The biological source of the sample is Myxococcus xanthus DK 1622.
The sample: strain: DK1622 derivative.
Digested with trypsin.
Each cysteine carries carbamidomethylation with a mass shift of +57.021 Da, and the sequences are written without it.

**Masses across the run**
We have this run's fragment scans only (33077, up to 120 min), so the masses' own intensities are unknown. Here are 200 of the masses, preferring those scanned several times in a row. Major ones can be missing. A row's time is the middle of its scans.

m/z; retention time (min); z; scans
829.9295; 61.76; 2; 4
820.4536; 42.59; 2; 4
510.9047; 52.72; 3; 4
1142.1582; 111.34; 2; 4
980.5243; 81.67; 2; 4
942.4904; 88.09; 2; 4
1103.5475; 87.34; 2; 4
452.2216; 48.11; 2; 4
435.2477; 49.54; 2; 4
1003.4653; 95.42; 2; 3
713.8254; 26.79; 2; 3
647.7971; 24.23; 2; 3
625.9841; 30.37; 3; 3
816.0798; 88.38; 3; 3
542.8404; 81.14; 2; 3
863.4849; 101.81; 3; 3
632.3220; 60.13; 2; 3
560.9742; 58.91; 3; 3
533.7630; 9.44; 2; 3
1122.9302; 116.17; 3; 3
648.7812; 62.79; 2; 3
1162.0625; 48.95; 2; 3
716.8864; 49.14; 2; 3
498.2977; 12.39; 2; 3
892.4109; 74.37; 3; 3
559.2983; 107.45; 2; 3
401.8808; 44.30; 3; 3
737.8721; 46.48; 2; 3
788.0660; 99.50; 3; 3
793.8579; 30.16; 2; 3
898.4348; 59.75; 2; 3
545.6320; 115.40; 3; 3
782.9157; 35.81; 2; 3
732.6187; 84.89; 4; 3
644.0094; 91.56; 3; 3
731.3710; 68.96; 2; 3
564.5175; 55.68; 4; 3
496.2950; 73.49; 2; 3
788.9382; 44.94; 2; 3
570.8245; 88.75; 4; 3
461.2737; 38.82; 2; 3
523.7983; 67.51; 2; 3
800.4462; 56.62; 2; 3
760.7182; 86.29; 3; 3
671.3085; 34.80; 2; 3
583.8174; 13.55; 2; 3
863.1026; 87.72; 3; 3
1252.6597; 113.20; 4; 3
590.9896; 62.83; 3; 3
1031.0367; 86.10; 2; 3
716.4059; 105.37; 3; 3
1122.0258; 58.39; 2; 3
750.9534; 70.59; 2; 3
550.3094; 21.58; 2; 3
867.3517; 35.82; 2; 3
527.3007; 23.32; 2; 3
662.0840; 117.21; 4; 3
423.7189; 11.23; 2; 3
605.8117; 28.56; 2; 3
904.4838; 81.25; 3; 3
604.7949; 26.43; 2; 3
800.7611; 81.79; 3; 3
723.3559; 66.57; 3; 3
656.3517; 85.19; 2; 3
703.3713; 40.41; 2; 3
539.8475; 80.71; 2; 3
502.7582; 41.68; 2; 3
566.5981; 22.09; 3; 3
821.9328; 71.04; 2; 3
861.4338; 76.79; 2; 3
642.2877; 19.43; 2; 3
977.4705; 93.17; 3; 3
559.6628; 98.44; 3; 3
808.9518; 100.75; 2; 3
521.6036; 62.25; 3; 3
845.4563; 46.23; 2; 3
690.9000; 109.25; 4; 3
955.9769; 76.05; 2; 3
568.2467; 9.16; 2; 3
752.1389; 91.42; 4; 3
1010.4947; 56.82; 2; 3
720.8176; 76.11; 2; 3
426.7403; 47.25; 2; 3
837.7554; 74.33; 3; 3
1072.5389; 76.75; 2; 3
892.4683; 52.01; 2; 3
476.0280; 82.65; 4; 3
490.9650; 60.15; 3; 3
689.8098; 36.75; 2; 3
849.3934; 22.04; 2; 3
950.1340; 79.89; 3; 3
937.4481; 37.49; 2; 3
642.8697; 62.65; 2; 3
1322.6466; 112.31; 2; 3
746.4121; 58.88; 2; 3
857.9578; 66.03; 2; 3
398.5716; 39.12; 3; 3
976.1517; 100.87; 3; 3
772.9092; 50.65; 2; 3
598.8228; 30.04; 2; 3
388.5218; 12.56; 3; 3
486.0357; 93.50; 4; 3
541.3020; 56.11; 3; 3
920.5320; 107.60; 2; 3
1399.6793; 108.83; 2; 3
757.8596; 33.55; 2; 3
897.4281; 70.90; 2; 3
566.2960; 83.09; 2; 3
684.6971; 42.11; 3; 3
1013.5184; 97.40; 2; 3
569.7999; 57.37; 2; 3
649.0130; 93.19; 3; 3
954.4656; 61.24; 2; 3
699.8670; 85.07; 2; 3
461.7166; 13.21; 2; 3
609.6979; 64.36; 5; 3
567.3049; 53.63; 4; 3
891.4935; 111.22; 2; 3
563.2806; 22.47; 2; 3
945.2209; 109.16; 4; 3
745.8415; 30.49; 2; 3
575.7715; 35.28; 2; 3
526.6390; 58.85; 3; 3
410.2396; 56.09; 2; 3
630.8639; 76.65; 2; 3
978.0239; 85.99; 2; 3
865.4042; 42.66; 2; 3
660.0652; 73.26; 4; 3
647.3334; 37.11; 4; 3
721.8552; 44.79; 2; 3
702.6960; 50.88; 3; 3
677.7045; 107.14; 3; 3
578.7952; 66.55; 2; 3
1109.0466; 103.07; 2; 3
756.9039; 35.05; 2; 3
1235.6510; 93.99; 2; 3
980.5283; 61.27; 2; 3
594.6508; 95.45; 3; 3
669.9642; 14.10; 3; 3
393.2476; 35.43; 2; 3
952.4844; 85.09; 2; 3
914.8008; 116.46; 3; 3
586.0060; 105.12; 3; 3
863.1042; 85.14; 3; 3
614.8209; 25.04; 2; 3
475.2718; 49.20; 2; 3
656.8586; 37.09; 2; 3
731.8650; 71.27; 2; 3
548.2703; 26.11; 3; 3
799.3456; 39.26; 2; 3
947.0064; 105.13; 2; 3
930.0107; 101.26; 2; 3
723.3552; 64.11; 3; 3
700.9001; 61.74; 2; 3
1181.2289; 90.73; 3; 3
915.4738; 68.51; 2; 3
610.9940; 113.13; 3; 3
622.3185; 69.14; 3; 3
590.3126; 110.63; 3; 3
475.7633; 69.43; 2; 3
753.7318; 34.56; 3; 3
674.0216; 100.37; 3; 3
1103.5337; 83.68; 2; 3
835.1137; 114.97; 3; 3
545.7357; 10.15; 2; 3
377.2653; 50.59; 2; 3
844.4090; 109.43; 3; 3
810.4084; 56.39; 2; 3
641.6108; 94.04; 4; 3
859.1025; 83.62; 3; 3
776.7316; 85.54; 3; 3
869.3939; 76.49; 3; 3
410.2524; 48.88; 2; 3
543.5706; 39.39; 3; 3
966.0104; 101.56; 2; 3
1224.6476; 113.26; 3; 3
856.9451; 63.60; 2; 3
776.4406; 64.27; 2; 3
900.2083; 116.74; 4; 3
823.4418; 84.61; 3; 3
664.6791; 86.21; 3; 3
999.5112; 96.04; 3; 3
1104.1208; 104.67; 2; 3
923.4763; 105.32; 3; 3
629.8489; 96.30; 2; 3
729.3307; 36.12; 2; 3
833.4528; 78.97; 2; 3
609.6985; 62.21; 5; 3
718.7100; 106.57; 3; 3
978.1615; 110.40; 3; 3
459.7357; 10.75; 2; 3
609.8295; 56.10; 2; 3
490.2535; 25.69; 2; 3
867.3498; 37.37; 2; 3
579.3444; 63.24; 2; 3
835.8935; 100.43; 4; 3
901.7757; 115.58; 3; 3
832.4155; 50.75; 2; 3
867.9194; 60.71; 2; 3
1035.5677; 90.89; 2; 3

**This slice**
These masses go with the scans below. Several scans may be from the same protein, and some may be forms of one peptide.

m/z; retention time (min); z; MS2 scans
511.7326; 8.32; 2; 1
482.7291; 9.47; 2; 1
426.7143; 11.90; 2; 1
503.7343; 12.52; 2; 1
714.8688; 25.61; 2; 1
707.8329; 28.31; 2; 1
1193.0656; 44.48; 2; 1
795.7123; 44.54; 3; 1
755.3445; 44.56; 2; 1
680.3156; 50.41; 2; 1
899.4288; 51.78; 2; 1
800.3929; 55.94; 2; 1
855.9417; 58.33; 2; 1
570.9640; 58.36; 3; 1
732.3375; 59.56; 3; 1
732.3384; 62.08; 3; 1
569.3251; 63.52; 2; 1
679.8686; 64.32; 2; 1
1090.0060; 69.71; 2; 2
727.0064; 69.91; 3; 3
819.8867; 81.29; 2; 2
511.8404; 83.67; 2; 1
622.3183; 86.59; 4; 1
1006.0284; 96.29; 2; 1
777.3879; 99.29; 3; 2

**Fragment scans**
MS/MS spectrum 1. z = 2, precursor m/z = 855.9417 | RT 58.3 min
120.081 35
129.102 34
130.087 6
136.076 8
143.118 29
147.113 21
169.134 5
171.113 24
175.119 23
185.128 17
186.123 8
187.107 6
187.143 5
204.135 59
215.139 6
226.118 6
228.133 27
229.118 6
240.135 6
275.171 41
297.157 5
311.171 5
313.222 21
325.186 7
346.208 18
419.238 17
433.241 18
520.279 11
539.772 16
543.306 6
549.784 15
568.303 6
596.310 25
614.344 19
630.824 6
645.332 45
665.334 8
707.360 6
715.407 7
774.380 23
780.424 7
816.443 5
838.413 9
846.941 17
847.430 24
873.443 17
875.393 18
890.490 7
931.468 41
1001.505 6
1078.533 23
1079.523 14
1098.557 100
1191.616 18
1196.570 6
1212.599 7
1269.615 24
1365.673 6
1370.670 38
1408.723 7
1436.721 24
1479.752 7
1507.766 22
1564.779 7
Labelled peaks:
120.081 → immonium F
129.102 → y1-H2O
130.087 → y1-NH3
143.118 → internal-VA-CO
147.113 → y1
171.113 → internal-VA
186.123 → y2-H2O
187.107 → y2-NH3
204.135 → y2
275.171 → y3
346.208 → y4
433.241 → y5
520.279 → y6
539.772 → b10(2+)
543.306 → b5
596.310 → b11(2+)
614.344 → b6
630.824 → b12-H2O(2+)
774.380 → b16-NH3(2+)
780.424 → y8
816.443 → b8
846.941 → parent-H2O(2+)
847.430 → parent-NH3(2+)
931.468 → b9
1078.533 → b10
1079.523 → y11-H2O
1191.616 → b11
1365.673 → b13
1408.723 → a14
1436.721 → b14
1479.752 → a15
1507.766 → b15
1564.779 → b16
Rank 1: RMGVVATTDFLSSAAGK
Confidence: highly likely
Source protein: TIGR02265 family protein (MXAN_7352, Q1CVW3)

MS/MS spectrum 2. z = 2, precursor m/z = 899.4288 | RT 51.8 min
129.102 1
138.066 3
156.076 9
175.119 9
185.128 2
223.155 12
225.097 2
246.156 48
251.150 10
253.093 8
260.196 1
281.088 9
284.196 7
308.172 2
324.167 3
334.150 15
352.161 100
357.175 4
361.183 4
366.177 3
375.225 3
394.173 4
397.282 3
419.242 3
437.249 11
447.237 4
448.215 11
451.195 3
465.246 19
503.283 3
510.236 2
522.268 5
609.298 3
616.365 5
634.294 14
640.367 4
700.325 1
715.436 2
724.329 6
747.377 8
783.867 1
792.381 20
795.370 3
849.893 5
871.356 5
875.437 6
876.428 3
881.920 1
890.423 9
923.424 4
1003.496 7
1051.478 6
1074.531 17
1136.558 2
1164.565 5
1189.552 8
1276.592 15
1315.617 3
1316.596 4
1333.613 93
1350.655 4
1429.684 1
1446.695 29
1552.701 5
Labelled peaks:
175.119 → y1
223.155 → internal-HI-CO
225.097 → internal-DH-CO
246.156 → y2
251.150 → internal-HI
253.093 → internal-DH
308.172 → internal-HIG
324.167 → a3
334.150 → b3-H2O
352.161 → b3
361.183 → y3
366.177 → internal-DHI
437.249 → a4
447.237 → b4-H2O
448.215 → y4
465.246 → b4
522.268 → b5
609.298 → b6
634.294 → y5
724.329 → b7
747.377 → y6
783.867 → y14-NH3(2+)
792.381 → y14(2+)
795.370 → b8
849.893 → y15(2+)
875.437 → y7
890.423 → parent-H2O(2+)
923.424 → b9
1003.496 → y8
1051.478 → b10
1074.531 → y9
1164.565 → b11
1189.552 → y10
1276.592 → y11
1316.596 → y12-NH3
1333.613 → y12
1350.655 → b12
1446.695 → y13
1552.701 → b14
Rank 1: VDHIGSDAQQLWSDAR
Confidence: almost certain
Source protein: Uncharacterized protein (MXAN_2719, Q1D8T7)

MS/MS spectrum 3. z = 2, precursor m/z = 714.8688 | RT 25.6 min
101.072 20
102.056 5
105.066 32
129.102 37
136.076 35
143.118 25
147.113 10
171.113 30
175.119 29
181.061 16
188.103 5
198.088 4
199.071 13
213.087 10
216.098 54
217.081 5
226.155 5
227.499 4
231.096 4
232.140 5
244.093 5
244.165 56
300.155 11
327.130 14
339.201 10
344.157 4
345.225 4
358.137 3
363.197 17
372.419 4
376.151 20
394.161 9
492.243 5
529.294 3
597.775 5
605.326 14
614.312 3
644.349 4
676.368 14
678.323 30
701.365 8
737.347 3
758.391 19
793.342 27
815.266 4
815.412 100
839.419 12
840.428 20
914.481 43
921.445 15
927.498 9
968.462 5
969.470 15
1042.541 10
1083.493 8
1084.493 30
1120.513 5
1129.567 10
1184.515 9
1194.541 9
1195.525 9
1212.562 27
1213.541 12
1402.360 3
Labelled peaks:
101.072 → immonium Q
102.056 → immonium E
143.118 → a2
171.113 → b2
175.119 → y1
300.155 → b3
345.225 → y3
614.312 → b6
644.349 → y7
701.365 → y8
758.391 → y9
815.412 → y10
914.481 → y11
1042.541 → y12
1084.493 → b13
1129.567 → y13
Rank 1: GLESQVGGGGAGNAVR
Confidence: highly likely
Source protein: histidine kinase (MXAN_0720, Q1DED5)
Probably mixed in: SQQDEYALESTR (2+, m/z 713.83): b2 216.098, b3 344.157, y3 363.197, y4 492.243, y5 605.326, y8 968.462, y9 1083.493

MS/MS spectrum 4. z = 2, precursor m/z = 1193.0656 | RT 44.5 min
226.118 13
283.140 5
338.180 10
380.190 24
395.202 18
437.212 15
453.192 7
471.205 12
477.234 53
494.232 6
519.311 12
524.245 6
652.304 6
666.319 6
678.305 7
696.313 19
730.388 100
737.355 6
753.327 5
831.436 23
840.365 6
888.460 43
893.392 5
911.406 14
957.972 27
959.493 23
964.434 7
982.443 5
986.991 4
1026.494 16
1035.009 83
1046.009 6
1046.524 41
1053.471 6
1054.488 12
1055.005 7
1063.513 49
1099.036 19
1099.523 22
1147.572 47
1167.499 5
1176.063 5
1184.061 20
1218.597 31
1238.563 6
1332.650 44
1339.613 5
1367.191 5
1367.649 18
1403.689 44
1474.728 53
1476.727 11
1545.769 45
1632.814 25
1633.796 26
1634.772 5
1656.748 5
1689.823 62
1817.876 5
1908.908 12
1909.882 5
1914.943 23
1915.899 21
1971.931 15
Labelled peaks:
226.118 → internal-PQ
283.140 → internal-GPQ
380.190 → internal-PGPQ
437.212 → internal-PGPQG
453.192 → b6-H2O
471.205 → b6
477.234 → y4
524.245 → internal-PGPQGS
678.305 → b8-H2O
696.313 → b8
730.388 → y6
753.327 → b9
831.436 → y7
840.365 → b10
888.460 → y8
893.392 → b11-H2O
911.406 → b11
957.972 → y20(2+)
959.493 → y9
964.434 → b12-H2O
982.443 → b12
1026.494 → y22-NH3(2+)
1035.009 → y22(2+)
1046.524 → y10
1053.471 → b13
1055.005 → y23-NH3(2+)
1063.513 → y23(2+)
1099.036 → y24(2+)
1147.572 → y11
1184.061 → parent-H2O(2+)
1218.597 → y12
1238.563 → b15
1332.650 → y13
1339.613 → b16
1403.689 → y14
1474.728 → y15
1545.769 → y16
1632.814 → y17
1689.823 → y18
1817.876 → y19
1908.908 → b22
1914.943 → y20
1971.931 → y21
Rank 1: GMAGPGPQGSAAANATSAGTPRPPTY
Confidence: almost certain
Source protein: Uncharacterized protein (MXAN_2719, Q1D8T7)

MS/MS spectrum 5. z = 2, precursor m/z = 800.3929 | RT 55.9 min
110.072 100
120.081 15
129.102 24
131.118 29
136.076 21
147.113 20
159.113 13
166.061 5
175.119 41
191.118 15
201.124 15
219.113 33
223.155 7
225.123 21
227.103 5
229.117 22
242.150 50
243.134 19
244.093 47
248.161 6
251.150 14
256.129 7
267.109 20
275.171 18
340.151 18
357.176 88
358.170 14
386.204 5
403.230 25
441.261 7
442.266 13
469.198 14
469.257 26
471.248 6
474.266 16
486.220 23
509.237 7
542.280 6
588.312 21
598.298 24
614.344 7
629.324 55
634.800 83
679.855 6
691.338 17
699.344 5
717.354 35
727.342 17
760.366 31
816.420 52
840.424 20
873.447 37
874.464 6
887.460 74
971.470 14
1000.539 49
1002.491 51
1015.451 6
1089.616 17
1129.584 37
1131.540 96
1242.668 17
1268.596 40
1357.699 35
Labelled peaks:
110.072 → immonium H
120.081 → immonium F
175.119 → y1
191.118 → a2
201.124 → internal-EV-CO
219.113 → b2
223.155 → internal-IH-CO
225.123 → internal-EL-H2O
227.103 → internal-PE
229.117 → internal-EV
243.134 → internal-EL
251.150 → internal-IH
267.109 → internal-HE
386.204 → y3-NH3
403.230 → y3
441.261 → a4
469.257 → b4
509.237 → internal-IHEE
598.298 → b5
629.324 → y5
634.800 → y10(2+)
691.338 → y11(2+)
699.344 → a6
727.342 → b6
760.366 → y6
840.424 → b7
873.447 → y7
971.470 → b8
1002.491 → y8
1131.540 → y9
1268.596 → y10
Rank 1: AFIHEELMPEVER
Confidence: almost certain
Source protein: Esterase (MXAN_6056, Q1CZI2)
Probably mixed in: IQDLELAVENAQGAK (2+, m/z 799.92): y1 147.113, b2 242.150, y3 275.171, b3 357.176, y5 474.266, y6 588.312, y7 717.354, y8 816.420, y9 887.460, y10 1000.539, y11 1129.584, y12 1242.668, y13 1357.699

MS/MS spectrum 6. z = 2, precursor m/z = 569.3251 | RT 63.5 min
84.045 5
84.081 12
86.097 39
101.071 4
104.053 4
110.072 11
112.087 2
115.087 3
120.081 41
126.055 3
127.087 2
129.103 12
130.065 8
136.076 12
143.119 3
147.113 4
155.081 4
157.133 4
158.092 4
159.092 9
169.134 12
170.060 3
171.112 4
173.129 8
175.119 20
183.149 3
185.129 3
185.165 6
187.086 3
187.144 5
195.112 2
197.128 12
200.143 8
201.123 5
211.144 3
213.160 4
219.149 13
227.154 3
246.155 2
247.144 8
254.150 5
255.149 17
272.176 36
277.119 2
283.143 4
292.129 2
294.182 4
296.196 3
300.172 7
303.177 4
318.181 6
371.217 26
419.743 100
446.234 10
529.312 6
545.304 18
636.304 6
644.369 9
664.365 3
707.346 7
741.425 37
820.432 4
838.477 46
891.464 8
Labelled peaks:
84.045 → immonium E-H2O
86.097 → immonium L/I
112.087 → immonium R-NH3
143.119 → internal-VA-CO
158.092 → y1-NH3
159.092 → immonium W
169.134 → internal-PV-CO
171.112 → internal-VA
175.119 → y1
183.149 → internal-LP-CO
195.112 → internal-PP
197.128 → internal-PV
211.144 → internal-LP
272.176 → a2
294.182 → internal-PPV
296.196 → internal-PVV
300.172 → b2
371.217 → y7(2+)
419.743 → y8(2+)
446.234 → y4
545.304 → y5
644.369 → y6
741.425 → y7
838.477 → y8
Rank 1: WLPPVVAAER
Confidence: almost certain
Source protein: Esterase (MXAN_6056, Q1CZI2)

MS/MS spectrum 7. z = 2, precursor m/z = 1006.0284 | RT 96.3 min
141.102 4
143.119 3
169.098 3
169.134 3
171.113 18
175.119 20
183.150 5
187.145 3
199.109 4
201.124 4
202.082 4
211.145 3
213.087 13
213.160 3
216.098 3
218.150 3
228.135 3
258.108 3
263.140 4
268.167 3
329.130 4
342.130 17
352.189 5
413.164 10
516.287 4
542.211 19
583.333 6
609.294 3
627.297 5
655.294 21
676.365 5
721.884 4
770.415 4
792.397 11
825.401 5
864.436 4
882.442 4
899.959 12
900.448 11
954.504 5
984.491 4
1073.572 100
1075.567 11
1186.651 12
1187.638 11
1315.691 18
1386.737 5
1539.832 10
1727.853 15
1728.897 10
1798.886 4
Labelled peaks:
141.102 → internal-PA-CO
143.119 → a2
169.098 → internal-PA
171.113 → b2
175.119 → y1
183.150 → internal-LP-CO
211.145 → internal-LP
213.087 → internal-PD
342.130 → internal-PDE
413.164 → internal-PDEA
516.287 → y5
542.211 → internal-PDEAE
655.294 → internal-PDEAEL
792.397 → y7
825.401 → b8
864.436 → y16(2+)
1073.572 → y10
1186.651 → y11
1315.691 → y12
1386.737 → y13
1727.853 → y16
Rank 1: VALPDEAELPALFEAQAAR
Confidence: almost certain
Source protein: Non-ribosomal peptide synthase (MXAN_4592, Q1D3L3)

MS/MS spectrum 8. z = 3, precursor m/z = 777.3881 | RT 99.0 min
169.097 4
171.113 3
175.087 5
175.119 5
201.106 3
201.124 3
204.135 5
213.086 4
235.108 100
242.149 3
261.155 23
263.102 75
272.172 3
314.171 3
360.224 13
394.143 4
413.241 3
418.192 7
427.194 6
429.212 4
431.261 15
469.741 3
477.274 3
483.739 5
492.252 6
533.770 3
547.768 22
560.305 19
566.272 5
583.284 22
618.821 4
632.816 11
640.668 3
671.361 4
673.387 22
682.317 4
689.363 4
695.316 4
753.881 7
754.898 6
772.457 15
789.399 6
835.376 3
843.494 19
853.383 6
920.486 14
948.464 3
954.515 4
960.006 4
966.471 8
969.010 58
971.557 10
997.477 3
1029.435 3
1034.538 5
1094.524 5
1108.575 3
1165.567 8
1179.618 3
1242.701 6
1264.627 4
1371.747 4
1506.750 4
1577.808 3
Labelled peaks:
169.097 → internal-PA
171.113 → internal-AV
204.135 → y2
235.108 → a2
242.149 → internal-LQ
261.155 → y3
263.102 → b2
314.171 → internal-IEA
360.224 → y4
394.143 → b3
413.241 → y9-H2O(2+)
429.212 → internal-PPAY
431.261 → y5
477.274 → y10-H2O(2+)
560.305 → y6
566.272 → internal-PPAYH
673.387 → y7
695.316 → internal-PPAYHE
772.457 → y8
843.494 → y9
920.486 → y18(2+)
960.006 → y19-H2O(2+)
969.010 → y19(2+)
971.557 → y10
1034.538 → y20(2+)
1242.701 → y13
1371.747 → y14
Rank 1: DFMPPAYHEGTLQAVIEAVGGK
Confidence: almost certain
Source protein: TIGR02265 family protein (MXAN_7352, Q1CVW3)

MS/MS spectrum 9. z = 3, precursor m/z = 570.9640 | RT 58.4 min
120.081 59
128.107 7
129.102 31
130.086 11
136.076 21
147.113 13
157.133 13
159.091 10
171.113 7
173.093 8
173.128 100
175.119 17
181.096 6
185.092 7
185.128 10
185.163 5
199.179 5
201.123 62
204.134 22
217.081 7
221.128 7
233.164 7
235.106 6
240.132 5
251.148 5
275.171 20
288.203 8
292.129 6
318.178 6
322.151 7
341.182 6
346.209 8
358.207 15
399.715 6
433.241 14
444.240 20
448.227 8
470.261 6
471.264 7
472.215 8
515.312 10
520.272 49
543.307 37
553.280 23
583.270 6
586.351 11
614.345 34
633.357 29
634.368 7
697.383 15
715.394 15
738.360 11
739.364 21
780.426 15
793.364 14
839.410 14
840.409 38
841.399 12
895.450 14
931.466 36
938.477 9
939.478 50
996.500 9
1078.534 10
Same neutral mass as scan 1, at another charge and at about the same time. The peaks in common include scan 1's b10, y1, y2, y3, y4, y5, y6 and y8.
Labelled peaks:
120.081 → immonium F
129.102 → y1-H2O
130.086 → y1-NH3
147.113 → y1
171.113 → internal-VA
173.093 → internal-AT
173.128 → internal-LS-CO
201.123 → internal-LS
204.134 → y2
217.081 → internal-TD
275.171 → y3
346.209 → y4
399.715 → b8-H2O(2+)
433.241 → y5
444.240 → b4
448.227 → y9(2+)
515.312 → a5
520.272 → y6
543.307 → b5
586.351 → a6
614.345 → b6
633.357 → y7
697.383 → b7-H2O
715.394 → b7
780.426 → y8
895.450 → y9
931.466 → b9
996.500 → y10
1078.534 → b10
Rank 1: RMGVVATTDFLSSAAGK
Confidence: almost certain
Source protein: TIGR02265 family protein (MXAN_7352, Q1CVW3)

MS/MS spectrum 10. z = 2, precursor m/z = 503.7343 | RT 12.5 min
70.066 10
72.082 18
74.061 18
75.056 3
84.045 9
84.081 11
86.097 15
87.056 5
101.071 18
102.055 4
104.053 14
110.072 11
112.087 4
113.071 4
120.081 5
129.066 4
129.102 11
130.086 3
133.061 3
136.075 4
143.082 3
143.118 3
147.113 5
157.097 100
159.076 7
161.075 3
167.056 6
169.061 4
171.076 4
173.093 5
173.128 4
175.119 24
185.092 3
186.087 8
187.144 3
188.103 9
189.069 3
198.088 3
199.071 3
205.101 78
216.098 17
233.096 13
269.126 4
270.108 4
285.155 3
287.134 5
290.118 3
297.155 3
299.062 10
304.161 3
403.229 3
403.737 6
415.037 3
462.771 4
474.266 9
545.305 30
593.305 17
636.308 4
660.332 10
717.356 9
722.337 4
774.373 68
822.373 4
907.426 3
Labelled peaks:
72.082 → immonium V
74.061 → a1
84.045 → immonium E-H2O
102.055 → immonium E
104.053 → immonium M
112.087 → immonium R-NH3
143.082 → internal-AA
161.075 → internal-MG-CO
175.119 → y1
189.069 → internal-MG
205.101 → a2
233.096 → b2
287.134 → y2-NH3
290.118 → b3
304.161 → y2
403.229 → y3
474.266 → y4
545.305 → y5
660.332 → y6
717.356 → y7
774.373 → y8
Rank 1: TMGGDAAVER
Confidence: almost certain
Source protein: TIGR02265 family protein (MXAN_7352, Q1CVW3)

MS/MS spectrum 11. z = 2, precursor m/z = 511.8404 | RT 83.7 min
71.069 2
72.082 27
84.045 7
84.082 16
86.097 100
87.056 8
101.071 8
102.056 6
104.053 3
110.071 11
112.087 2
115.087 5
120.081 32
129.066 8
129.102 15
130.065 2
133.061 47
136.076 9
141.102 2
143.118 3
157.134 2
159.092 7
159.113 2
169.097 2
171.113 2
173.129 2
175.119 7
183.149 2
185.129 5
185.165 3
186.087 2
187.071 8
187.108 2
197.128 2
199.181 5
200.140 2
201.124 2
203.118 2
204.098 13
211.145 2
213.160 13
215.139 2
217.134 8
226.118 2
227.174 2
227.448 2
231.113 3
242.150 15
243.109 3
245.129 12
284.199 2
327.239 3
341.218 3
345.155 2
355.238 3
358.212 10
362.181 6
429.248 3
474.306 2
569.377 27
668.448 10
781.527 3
Labelled peaks:
72.082 → immonium V
86.097 → immonium L/I
101.071 → a2
112.087 → immonium R-NH3
129.066 → b2
175.119 → y1
242.150 → b3
284.199 → internal-GLI
327.239 → a4
355.238 → b4
569.377 → y5
668.448 → y6
781.527 → y7
Rank 1: AGLIVPLLAR
Confidence: almost certain
Source protein: histidine kinase (MXAN_0720, Q1DED5)

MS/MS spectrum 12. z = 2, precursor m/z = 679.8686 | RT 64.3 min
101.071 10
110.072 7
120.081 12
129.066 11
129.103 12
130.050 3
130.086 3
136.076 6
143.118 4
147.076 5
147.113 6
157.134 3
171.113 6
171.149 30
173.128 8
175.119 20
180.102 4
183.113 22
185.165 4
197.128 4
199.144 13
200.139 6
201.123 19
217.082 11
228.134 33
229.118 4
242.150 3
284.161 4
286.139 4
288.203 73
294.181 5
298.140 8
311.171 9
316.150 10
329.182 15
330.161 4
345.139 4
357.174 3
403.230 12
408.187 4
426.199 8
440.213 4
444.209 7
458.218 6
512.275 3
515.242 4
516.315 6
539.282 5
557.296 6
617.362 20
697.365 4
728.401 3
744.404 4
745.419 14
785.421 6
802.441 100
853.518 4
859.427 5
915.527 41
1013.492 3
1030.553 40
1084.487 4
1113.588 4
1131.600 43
Labelled peaks:
101.071 → a2
129.066 → b2
143.118 → internal-AV-CO
171.113 → internal-AV
173.128 → internal-VT-CO
175.119 → y1
183.113 → internal-VT-H2O
200.139 → a3
201.123 → internal-VT
217.082 → internal-TD
228.134 → b3
229.118 → internal-DL
286.139 → internal-DLG
288.203 → y2
298.140 → internal-VTD-H2O
311.171 → b4-H2O
316.150 → internal-VTD
329.182 → b4
403.230 → y3
426.199 → b5-H2O
444.209 → b5
516.315 → y4
539.282 → b6-H2O
557.296 → b6
617.362 → y5
728.401 → y6-NH3
745.419 → y6
785.421 → y7-NH3
802.441 → y7
915.527 → y8
1030.553 → y9
1113.588 → y10-H2O
1131.600 → y10
Rank 1: GAVTDLGQTLDLR
Confidence: almost certain
Source protein: Uncharacterized protein (MXAN_2719, Q1D8T7)

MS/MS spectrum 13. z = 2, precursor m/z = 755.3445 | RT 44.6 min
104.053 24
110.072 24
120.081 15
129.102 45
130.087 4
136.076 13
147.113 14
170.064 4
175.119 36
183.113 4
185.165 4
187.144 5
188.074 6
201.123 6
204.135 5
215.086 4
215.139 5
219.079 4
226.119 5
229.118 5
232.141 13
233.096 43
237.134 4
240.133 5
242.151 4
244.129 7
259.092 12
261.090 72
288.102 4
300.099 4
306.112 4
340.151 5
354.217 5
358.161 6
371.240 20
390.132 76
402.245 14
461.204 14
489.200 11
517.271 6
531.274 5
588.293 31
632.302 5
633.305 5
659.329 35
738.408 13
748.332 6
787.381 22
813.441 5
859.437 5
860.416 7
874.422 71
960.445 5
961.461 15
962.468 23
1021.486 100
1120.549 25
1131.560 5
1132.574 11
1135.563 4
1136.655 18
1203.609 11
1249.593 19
Labelled peaks:
104.053 → immonium M
120.081 → immonium F
175.119 → y1
201.123 → internal-EV-CO
229.118 → internal-EV
233.096 → a2
259.092 → internal-EE
261.090 → b2
340.151 → internal-EEV-H2O
354.217 → y3-NH3
358.161 → internal-EEV
371.240 → y3
390.132 → b3
461.204 → a4
489.200 → b4
531.274 → y4
588.293 → y5
659.329 → y6
787.381 → y7
874.422 → y8
1021.486 → y9
1120.549 → y10
1249.593 → y11
Rank 1: MEEVFSQAGCPVR
Confidence: almost certain
Source protein: histidine kinase (MXAN_0720, Q1DED5)

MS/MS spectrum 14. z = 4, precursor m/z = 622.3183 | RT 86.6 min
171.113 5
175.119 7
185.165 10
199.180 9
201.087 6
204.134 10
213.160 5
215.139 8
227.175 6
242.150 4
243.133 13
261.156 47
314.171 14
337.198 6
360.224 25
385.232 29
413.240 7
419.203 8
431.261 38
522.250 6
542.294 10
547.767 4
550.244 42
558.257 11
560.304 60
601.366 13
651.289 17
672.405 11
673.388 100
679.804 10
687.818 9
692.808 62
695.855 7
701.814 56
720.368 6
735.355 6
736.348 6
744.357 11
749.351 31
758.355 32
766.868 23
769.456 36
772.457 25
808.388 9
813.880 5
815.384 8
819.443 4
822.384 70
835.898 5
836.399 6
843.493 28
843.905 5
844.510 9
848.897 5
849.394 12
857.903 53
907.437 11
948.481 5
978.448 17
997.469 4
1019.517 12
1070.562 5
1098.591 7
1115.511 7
Against scan 8, this peptide measures about 156.10 Da heavier. The peaks in common include that scan's y2, y3, y4, y5, y6, y7, y8 and y9. Moved by the same mass: scan 8's b2 to 419.203 (b3 here), b3 to 550.244 (b4 here).
Labelled peaks:
171.113 → internal-AV
185.165 → internal-VI-CO
201.087 → internal-EA
204.134 → y2
213.160 → internal-VI
215.139 → internal-TL
242.150 → internal-LQ
243.133 → internal-IE
261.156 → y3
314.171 → internal-IEA
337.198 → y7(2+)
360.224 → y4
413.240 → y9-H2O(2+)
419.203 → b3
431.261 → y5
522.250 → a4
542.294 → y6-H2O
550.244 → b4
558.257 → b9(2+)
560.304 → y6
651.289 → b11(2+)
673.388 → y7
692.808 → b12-H2O(2+)
701.814 → b12(2+)
749.351 → b13-H2O(2+)
758.355 → b13(2+)
772.457 → y8
815.384 → b7
822.384 → b14(2+)
843.493 → y9
848.897 → b15-H2O(2+)
849.394 → b15-NH3(2+)
857.903 → b15(2+)
907.437 → b16(2+)
978.448 → b8
1115.511 → b9
Rank 1: RDFMPPAYHEGTLQAVIEAVGGK
Confidence: almost certain
Source protein: TIGR02265 family protein (MXAN_7352, Q1CVW3)

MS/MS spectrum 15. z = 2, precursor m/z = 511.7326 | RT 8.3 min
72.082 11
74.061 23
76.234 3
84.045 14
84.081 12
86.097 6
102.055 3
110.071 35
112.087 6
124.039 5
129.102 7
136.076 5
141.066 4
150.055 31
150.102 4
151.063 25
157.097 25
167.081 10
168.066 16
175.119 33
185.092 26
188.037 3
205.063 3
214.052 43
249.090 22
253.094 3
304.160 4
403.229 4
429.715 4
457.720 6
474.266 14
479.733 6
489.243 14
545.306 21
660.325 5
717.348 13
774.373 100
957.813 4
Relative to scan 10, the neutral mass is about 16.00 Da heavier. Recurring here: scan 10's y1, y2, y3, y4, y5, y6, y7 and y8. Shifted by that mass: scan 10's b2 to 249.090.
Labelled peaks:
72.082 → immonium V
74.061 → a1
84.045 → immonium E-H2O
102.055 → immonium E
112.087 → immonium R-NH3
175.119 → y1
185.092 → b2-CH4SO
205.063 → internal-M(ox)G
249.090 → b2
304.160 → y2
403.229 → y3
474.266 → y4
479.733 → parent-CH4SO(2+)
545.306 → y5
660.325 → y6
717.348 → y7
774.373 → y8
Rank 1: TM(ox)GGDAAVER
Confidence: almost certain
Source protein: TIGR02265 family protein (MXAN_7352, Q1CVW3)

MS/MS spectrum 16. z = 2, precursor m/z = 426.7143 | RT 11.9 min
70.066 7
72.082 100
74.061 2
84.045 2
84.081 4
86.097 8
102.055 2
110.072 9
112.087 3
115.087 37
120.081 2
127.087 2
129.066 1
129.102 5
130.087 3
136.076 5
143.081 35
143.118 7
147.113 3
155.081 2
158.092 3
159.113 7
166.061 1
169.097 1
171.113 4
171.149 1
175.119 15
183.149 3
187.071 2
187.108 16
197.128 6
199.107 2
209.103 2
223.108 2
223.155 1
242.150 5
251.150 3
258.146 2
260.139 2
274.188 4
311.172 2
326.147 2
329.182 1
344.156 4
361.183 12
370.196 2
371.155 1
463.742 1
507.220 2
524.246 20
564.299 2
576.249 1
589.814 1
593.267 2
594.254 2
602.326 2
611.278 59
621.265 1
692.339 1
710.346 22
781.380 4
Labelled peaks:
72.082 → immonium V
84.045 → immonium E-H2O
102.055 → immonium E
112.087 → immonium R-NH3
115.087 → a2
136.076 → immonium Y
143.081 → b2
143.118 → internal-AV-CO
158.092 → y1-NH3
159.113 → internal-VS-CO
169.097 → internal-VS-H2O
171.113 → internal-AV
175.119 → y1
187.071 → internal-GE
187.108 → internal-VS
242.150 → b3
258.146 → internal-AVS
311.172 → b4-H2O
329.182 → b4
344.156 → y3-NH3
361.183 → y3
507.220 → y4-NH3
524.246 → y4
593.267 → y5-H2O
594.254 → y5-NH3
611.278 → y5
692.339 → y6-H2O
710.346 → y6
781.380 → y7
Rank 1: AAVSYGER
Confidence: almost certain
Source protein: TIGR02265 family protein (MXAN_7352, Q1CVW3)

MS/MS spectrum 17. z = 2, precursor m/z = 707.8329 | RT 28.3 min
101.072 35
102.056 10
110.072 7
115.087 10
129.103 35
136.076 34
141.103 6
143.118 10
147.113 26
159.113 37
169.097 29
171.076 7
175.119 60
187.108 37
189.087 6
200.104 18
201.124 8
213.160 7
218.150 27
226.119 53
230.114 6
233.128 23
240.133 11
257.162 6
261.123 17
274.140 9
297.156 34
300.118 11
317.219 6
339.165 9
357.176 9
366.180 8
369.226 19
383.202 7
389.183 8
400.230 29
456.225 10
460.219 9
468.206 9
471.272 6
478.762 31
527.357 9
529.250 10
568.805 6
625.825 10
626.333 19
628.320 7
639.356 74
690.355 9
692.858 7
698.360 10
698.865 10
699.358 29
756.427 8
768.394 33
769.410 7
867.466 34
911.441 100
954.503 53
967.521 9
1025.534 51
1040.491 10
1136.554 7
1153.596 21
Labelled peaks:
102.056 → immonium E
159.113 → a2
169.097 → b2-H2O
175.119 → y1
187.108 → b2
274.140 → b3
357.176 → b4-H2O
369.226 → y3
456.225 → y8(2+)
529.250 → y4
628.320 → y5
699.358 → y6
911.441 → y8
1040.491 → y9
Rank 1: SVSTEPDAVCPPR
Confidence: almost certain
Source protein: histidine kinase (MXAN_0720, Q1DED5)
Probably mixed in: YPQASVEPAAPQR (2+, m/z 707.36): b2 261.123, b3 389.183, y3 400.230, b4 460.219, y6 639.356, y8 867.466, y9 954.503, y10 1025.534, y11 1153.596

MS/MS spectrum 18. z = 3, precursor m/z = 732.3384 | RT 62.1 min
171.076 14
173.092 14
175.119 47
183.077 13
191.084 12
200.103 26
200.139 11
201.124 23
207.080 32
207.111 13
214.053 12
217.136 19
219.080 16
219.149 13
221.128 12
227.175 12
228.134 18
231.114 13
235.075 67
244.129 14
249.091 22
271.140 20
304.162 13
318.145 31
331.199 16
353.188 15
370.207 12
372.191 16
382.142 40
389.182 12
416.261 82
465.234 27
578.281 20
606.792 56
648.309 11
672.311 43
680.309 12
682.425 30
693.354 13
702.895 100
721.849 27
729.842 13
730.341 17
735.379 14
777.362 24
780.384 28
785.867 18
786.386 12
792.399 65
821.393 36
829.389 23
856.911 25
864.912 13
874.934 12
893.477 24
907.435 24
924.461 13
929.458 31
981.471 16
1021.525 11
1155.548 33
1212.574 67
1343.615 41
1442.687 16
Labelled peaks:
171.076 → b2-CH4SO
173.092 → internal-TA
175.119 → y1
200.103 → internal-AQ
200.139 → internal-QV-CO
207.080 → a2
228.134 → internal-QV
231.114 → internal-VM
235.075 → b2
244.129 → internal-TAA
271.140 → internal-AAQ
318.145 → b3-CH4SO
370.207 → internal-AAQV
382.142 → b3
416.261 → y4
465.234 → y9(2+)
578.281 → y11(2+)
606.792 → y12(2+)
672.311 → y13(2+)
721.849 → y14(2+)
735.379 → y7
777.362 → y15-NH3(2+)
785.867 → y15(2+)
792.399 → y8
821.393 → y16(2+)
856.911 → y17(2+)
907.435 → y18(2+)
929.458 → y9
1155.548 → y11
1212.574 → y12
1343.615 → y13
1442.687 → y14
Rank 1: M(ox)SFTAAQVMGPEHGGFDGALR
Confidence: almost certain
Source protein: TIGR02265 family protein (MXAN_7352, Q1CVW3)
Probably mixed in: DLKPHNIMVQQLSGQDFVK (3+, m/z 733.05): y6 693.354, y7 780.384, y8 893.477, y9 1021.525

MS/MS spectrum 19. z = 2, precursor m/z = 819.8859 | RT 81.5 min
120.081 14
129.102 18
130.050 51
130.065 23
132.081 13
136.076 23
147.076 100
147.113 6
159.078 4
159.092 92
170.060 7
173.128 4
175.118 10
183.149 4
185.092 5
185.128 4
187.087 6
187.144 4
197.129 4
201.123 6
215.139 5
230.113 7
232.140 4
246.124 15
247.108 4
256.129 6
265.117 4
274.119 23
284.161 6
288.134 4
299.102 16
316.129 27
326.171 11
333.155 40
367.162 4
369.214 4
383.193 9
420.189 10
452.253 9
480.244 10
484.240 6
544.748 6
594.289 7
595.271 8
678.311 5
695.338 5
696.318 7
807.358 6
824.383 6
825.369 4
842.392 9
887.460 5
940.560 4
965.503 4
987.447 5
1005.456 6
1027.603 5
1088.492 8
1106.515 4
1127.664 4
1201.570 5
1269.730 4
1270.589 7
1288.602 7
Labelled peaks:
130.050 → y1-NH3
136.076 → immonium Y
147.076 → y1
159.078 → internal-TG
159.092 → immonium W
173.128 → internal-LS-CO
187.144 → internal-TL-CO
197.129 → internal-TL-H2O
201.123 → internal-LS
215.139 → internal-TL
230.113 → b2
246.124 → internal-SW-CO
247.108 → internal-YT-H2O
256.129 → internal-TGP
265.117 → internal-YT
274.119 → internal-SW
316.129 → y2-NH3
326.171 → internal-PLD
333.155 → y2
367.162 → b4-NH3
369.214 → internal-TGPL
383.193 → internal-GPLD
420.189 → y3
480.244 → b5-NH3
594.289 → b6-H2O
595.271 → b6-NH3
695.338 → b7-H2O
696.318 → b7-NH3
824.383 → b8-H2O
825.369 → b8-NH3
842.392 → b8
987.447 → b9-H2O
1005.456 → b9
1088.492 → b10-H2O
1106.515 → b10
1201.570 → b11-H2O
1288.602 → b12-H2O
Rank 1: QTGPLDTEYTLSWQ
Confidence: almost certain
Source protein: TIGR02265 family protein (MXAN_7352, Q1CVW3)

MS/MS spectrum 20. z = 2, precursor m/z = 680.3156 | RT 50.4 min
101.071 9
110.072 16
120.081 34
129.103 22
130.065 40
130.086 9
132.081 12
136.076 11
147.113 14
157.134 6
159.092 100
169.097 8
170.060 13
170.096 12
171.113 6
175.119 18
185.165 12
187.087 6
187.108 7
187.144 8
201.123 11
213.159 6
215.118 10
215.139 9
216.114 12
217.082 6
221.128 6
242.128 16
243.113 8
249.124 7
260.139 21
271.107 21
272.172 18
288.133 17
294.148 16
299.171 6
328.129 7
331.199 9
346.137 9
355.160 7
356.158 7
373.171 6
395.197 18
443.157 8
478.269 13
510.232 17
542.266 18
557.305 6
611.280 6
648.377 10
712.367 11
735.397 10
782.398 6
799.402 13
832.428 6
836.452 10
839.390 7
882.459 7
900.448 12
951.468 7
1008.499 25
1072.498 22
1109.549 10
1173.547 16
Labelled peaks:
120.081 → immonium F
129.103 → y1-H2O
130.086 → y1-NH3
147.113 → y1
159.092 → immonium W
260.139 → a2
288.133 → b2
294.148 → y2
331.199 → y3-CH4SO
395.197 → y3
478.269 → y4-CH4SO
542.266 → y4
712.367 → y6
799.402 → y7
836.452 → y8-CH4SO
900.448 → y8
1008.499 → y10-CH4SO
1072.498 → y10
1109.549 → y11-CH4SO
1173.547 → y11
Rank 1: WTGDTSGIFTM(ox)K
Confidence: almost certain
Source protein: TIGR02265 family protein (MXAN_7352, Q1CVW3)

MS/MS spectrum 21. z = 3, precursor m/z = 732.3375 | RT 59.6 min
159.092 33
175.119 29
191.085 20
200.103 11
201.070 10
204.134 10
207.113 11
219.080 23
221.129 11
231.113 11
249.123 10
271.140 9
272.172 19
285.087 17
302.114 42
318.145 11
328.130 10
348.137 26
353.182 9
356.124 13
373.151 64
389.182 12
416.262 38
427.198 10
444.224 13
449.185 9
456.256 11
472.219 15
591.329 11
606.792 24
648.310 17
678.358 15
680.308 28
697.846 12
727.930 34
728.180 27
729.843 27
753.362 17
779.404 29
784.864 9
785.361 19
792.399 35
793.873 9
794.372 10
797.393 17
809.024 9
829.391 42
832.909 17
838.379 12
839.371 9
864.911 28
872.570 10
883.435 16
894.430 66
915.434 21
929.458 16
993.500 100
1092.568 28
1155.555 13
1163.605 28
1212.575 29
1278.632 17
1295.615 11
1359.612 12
The same precursor as scan 18, but 3 min earlier. A modification may sit on another residue here, which would move the fragments between the two sites. Recurring here: that scan's y1, y4, y8, y9, y11, y12 and y12(2+).
Labelled peaks:
175.119 → y1
191.085 → a2
201.070 → b2-H2O
219.080 → b2
271.140 → internal-AAQ
302.114 → internal-M(ox)GP
348.137 → b3-H2O
416.262 → y4
449.185 → b4-H2O
606.792 → y12(2+)
648.310 → y13-CH4SO(2+)
678.358 → y6
680.308 → y13(2+)
697.846 → y14-CH4SO(2+)
729.843 → y14(2+)
784.864 → y15-H2O(2+)
785.361 → y15-NH3(2+)
792.399 → y8
793.873 → y15(2+)
794.372 → y15(2+)+i
797.393 → y16-CH4SO(2+)
829.391 → y16(2+)
832.909 → y17-CH4SO(2+)
864.911 → y17(2+)
883.435 → y18-CH4SO(2+)
915.434 → y18(2+)
929.458 → y9
1155.555 → y11
1212.575 → y12
1295.615 → y13-CH4SO
1359.612 → y13
Rank 1: MSFTAAQVM(ox)GPEHGGFDGALR
Confidence: almost certain
Source protein: TIGR02265 family protein (MXAN_7352, Q1CVW3)

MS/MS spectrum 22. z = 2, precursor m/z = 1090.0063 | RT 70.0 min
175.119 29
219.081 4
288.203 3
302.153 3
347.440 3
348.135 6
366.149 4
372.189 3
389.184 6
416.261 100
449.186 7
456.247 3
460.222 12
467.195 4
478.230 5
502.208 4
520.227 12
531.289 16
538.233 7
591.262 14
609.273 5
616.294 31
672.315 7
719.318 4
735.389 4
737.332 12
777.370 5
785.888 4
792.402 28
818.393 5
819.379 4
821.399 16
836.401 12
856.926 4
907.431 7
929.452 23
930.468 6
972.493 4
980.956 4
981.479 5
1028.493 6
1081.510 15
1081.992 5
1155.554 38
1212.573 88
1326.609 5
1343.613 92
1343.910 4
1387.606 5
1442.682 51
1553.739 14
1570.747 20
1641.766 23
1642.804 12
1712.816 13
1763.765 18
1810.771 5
Compared with scan 21, the neutral mass is about 15.99 Da lighter. Recurring here: scan 21's b2, y1, y4, y8, y9, y11 and y12. Moved by the same mass, divided by the ion's charge: that scan's y13 to 1343.613, y13(2+) to 672.315, y15(2+) to 785.888, y16(2+) to 821.399, y17(2+) to 856.926.
Labelled peaks:
175.119 → y1
219.081 → b2
288.203 → y2
348.135 → b3-H2O
366.149 → b3
372.189 → internal-TAAQ
416.261 → y4
449.186 → b4-H2O
467.195 → b4
520.227 → b5-H2O
531.289 → y5
538.233 → b5
591.262 → b6-H2O
609.273 → b6
672.315 → y13(2+)
719.318 → b7-H2O
735.389 → y7
737.332 → b7
777.370 → y15-NH3(2+)
785.888 → y15(2+)
792.402 → y8
818.393 → b8-H2O
819.379 → b8-NH3
821.399 → y16(2+)
836.401 → b8
856.926 → y17(2+)
907.431 → y18(2+)
929.452 → y9
980.956 → y19(2+)
1081.510 → parent-NH3(2+)
1155.554 → y11
1212.573 → y12
1326.609 → y13-NH3
1343.613 → y13
1387.606 → b13
1442.682 → y14
1553.739 → y15-NH3
1570.747 → y15
1641.766 → y16
1712.816 → y17
1763.765 → b17
Rank 1: MSFTAAQVMGPEHGGFDGALR
Confidence: almost certain
Source protein: TIGR02265 family protein (MXAN_7352, Q1CVW3)

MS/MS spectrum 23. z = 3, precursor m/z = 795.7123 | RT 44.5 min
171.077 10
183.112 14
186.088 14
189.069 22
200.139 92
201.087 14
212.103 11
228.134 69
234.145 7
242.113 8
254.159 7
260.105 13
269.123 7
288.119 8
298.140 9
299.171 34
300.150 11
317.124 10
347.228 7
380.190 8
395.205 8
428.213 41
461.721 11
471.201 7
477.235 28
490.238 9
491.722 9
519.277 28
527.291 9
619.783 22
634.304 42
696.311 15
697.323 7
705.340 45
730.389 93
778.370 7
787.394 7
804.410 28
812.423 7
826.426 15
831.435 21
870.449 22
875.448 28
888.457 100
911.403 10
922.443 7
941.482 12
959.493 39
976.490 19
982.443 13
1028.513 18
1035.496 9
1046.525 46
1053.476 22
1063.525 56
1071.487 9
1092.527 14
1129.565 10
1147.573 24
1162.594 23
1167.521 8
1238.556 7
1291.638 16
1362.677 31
Same neutral mass as scan 4, in a different charge state and at about the same time. Recurring here: scan 4's y4, y6, y7, y8, y9, y10, y11 and y23(2+).
Labelled peaks:
186.088 → internal-QG
189.069 → b2
212.103 → internal-GPG
254.159 → internal-PR
260.105 → b3
317.124 → b4
380.190 → internal-PGPQ
471.201 → b6
477.235 → y4
696.311 → b8
730.389 → y6
831.435 → y7
870.449 → y8-H2O
888.457 → y8
911.403 → b11
941.482 → y9-H2O
959.493 → y9
982.443 → b12
1028.513 → y10-H2O
1046.525 → y10
1053.476 → b13
1063.525 → y23(2+)
1129.565 → y11-H2O
1147.573 → y11
1167.521 → b14
1238.556 → b15
Rank 1: GMAGPGPQGSAAANATSAGTPRPPTY
Confidence: almost certain
Source protein: Uncharacterized protein (MXAN_2719, Q1D8T7)

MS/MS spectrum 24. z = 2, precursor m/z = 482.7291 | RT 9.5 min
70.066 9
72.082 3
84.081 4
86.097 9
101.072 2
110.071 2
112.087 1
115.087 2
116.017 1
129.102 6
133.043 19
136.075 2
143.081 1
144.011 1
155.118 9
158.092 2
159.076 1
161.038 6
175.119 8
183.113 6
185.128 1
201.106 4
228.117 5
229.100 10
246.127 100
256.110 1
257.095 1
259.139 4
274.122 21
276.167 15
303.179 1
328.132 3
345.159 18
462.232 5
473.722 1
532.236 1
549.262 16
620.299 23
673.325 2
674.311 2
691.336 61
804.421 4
Labelled peaks:
86.097 → immonium L/I
112.087 → immonium R-NH3
115.087 → internal-AA-CO
133.043 → a1
143.081 → internal-AA
158.092 → y1-NH3
159.076 → internal-AS
175.119 → y1
185.128 → internal-LA
246.127 → a2
256.110 → b2-H2O
259.139 → y2-NH3
274.122 → b2
276.167 → y2
345.159 → b3
462.232 → y4
473.722 → parent-H2O(2+)
532.236 → y5-NH3
549.262 → y5
620.299 → y6
673.325 → y7-H2O
674.311 → y7-NH3
691.336 → y7
804.421 → y8
Rank 1: CLAASGETR
Confidence: almost certain
Source protein: TIGR02265 family protein (MXAN_7352, Q1CVW3)

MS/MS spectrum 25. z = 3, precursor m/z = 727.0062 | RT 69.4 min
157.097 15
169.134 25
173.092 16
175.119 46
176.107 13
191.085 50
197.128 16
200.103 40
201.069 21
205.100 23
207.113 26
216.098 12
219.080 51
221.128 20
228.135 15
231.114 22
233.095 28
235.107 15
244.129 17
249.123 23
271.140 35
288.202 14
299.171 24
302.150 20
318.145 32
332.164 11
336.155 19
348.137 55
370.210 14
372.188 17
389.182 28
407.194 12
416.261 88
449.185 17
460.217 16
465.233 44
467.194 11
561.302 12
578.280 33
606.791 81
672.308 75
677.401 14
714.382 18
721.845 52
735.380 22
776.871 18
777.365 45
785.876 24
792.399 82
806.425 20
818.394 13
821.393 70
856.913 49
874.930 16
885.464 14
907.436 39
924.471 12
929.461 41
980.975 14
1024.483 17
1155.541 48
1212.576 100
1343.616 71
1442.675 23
Same neutral mass as scan 22, at another charge. Recurring here: scan 22's y13, y13(2+), y14, y15(2+), y16(2+), y17(2+), y18(2+) and y19(2+).
Labelled peaks:
173.092 → internal-TA
175.119 → y1
191.085 → a2
200.103 → internal-AQ
201.069 → b2-H2O
207.113 → internal-SF-CO
219.080 → b2
221.128 → internal-FT-CO
228.135 → internal-QV
231.114 → internal-VM
235.107 → internal-SF
244.129 → internal-TAA
249.123 → internal-FT
271.140 → internal-AAQ
288.202 → y2
299.171 → internal-AQV
318.145 → internal-SFT-H2O
336.155 → internal-SFT
348.137 → b3-H2O
370.210 → internal-AAQV
372.188 → internal-TAAQ
407.194 → internal-SFTA
416.261 → y4
449.185 → b4-H2O
465.233 → y9(2+)
467.194 → b4
578.280 → y11(2+)
606.791 → y12(2+)
672.308 → y13(2+)
721.845 → y14(2+)
735.380 → y7
776.871 → y15-H2O(2+)
777.365 → y15-NH3(2+)
785.876 → y15(2+)
792.399 → y8
818.394 → b8-H2O
821.393 → y16(2+)
856.913 → y17(2+)
907.436 → y18(2+)
929.461 → y9
980.975 → y19(2+)
1024.483 → y20(2+)
1212.576 → y12
1343.616 → y13
1442.675 → y14
Rank 1: MSFTAAQVMGPEHGGFDGALR
Confidence: almost certain
Source protein: TIGR02265 family protein (MXAN_7352, Q1CVW3)

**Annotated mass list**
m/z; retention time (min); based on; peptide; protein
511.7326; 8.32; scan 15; TM(ox)GGDAAVER; TIGR02265 family protein (Q1CVW3)
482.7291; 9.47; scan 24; CLAASGETR; TIGR02265 family protein (Q1CVW3)
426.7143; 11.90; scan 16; AAVSYGER; TIGR02265 family protein (Q1CVW3)
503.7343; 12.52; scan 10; TMGGDAAVER; TIGR02265 family protein (Q1CVW3)
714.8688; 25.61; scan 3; GLESQVGGGGAGNAVR; histidine kinase (Q1DED5)
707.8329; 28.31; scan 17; SVSTEPDAVCPPR; histidine kinase (Q1DED5)
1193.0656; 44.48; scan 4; GMAGPGPQGSAAANATSAGTPRPPTY; Uncharacterized protein (Q1D8T7)
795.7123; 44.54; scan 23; GMAGPGPQGSAAANATSAGTPRPPTY; Uncharacterized protein (Q1D8T7)
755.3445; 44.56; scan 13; MEEVFSQAGCPVR; histidine kinase (Q1DED5)
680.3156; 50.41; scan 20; WTGDTSGIFTM(ox)K; TIGR02265 family protein (Q1CVW3)
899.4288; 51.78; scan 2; VDHIGSDAQQLWSDAR; Uncharacterized protein (Q1D8T7)
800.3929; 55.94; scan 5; AFIHEELMPEVER; Esterase (Q1CZI2)
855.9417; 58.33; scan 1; RMGVVATTDFLSSAAGK; TIGR02265 family protein (Q1CVW3)
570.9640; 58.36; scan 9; RMGVVATTDFLSSAAGK; TIGR02265 family protein (Q1CVW3)
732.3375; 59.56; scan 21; MSFTAAQVM(ox)GPEHGGFDGALR; TIGR02265 family protein (Q1CVW3)
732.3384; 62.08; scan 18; M(ox)SFTAAQVMGPEHGGFDGALR; TIGR02265 family protein (Q1CVW3)
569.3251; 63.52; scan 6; WLPPVVAAER; Esterase (Q1CZI2)
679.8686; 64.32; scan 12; GAVTDLGQTLDLR; Uncharacterized protein (Q1D8T7)
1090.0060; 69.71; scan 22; MSFTAAQVMGPEHGGFDGALR; TIGR02265 family protein (Q1CVW3)
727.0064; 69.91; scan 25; MSFTAAQVMGPEHGGFDGALR; TIGR02265 family protein (Q1CVW3)
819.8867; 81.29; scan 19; QTGPLDTEYTLSWQ; TIGR02265 family protein (Q1CVW3)
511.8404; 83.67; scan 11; AGLIVPLLAR; histidine kinase (Q1DED5)
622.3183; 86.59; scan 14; RDFMPPAYHEGTLQAVIEAVGGK; TIGR02265 family protein (Q1CVW3)
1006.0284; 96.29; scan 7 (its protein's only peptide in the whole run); VALPDEAELPALFEAQAAR; Non-ribosomal peptide synthase (Q1D3L3) (rests on one peptide)
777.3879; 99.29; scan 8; DFMPPAYHEGTLQAVIEAVGGK; TIGR02265 family protein (Q1CVW3)

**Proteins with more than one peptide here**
- Scans 1, 8, 9, 10, 14, 15, 16, 18, 19, 20, 21, 22, 24 and 25: 9 peptides of TIGR02265 family protein (MXAN_7352, Q1CVW3). These scans cover residues 39-57, 72-109, 132-139, 143-177 and 185-198 of its 198 residues.
- Scans 2, 4, 12 and 23: 3 peptides of Uncharacterized protein (MXAN_2719, Q1D8T7). These scans cover residues 25-53 and 119-144 of its 144 residues.
- Scans 3, 11, 13 and 17: 4 peptides of histidine kinase (MXAN_0720, Q1DED5). These scans cover residues 44-72, 202-211 and 720-732 of its 859 residues.
- Scans 5 and 6: 2 peptides of Esterase (MXAN_6056, Q1CZI2). These scans cover residues 146-158 and 281-290 of its 292 residues.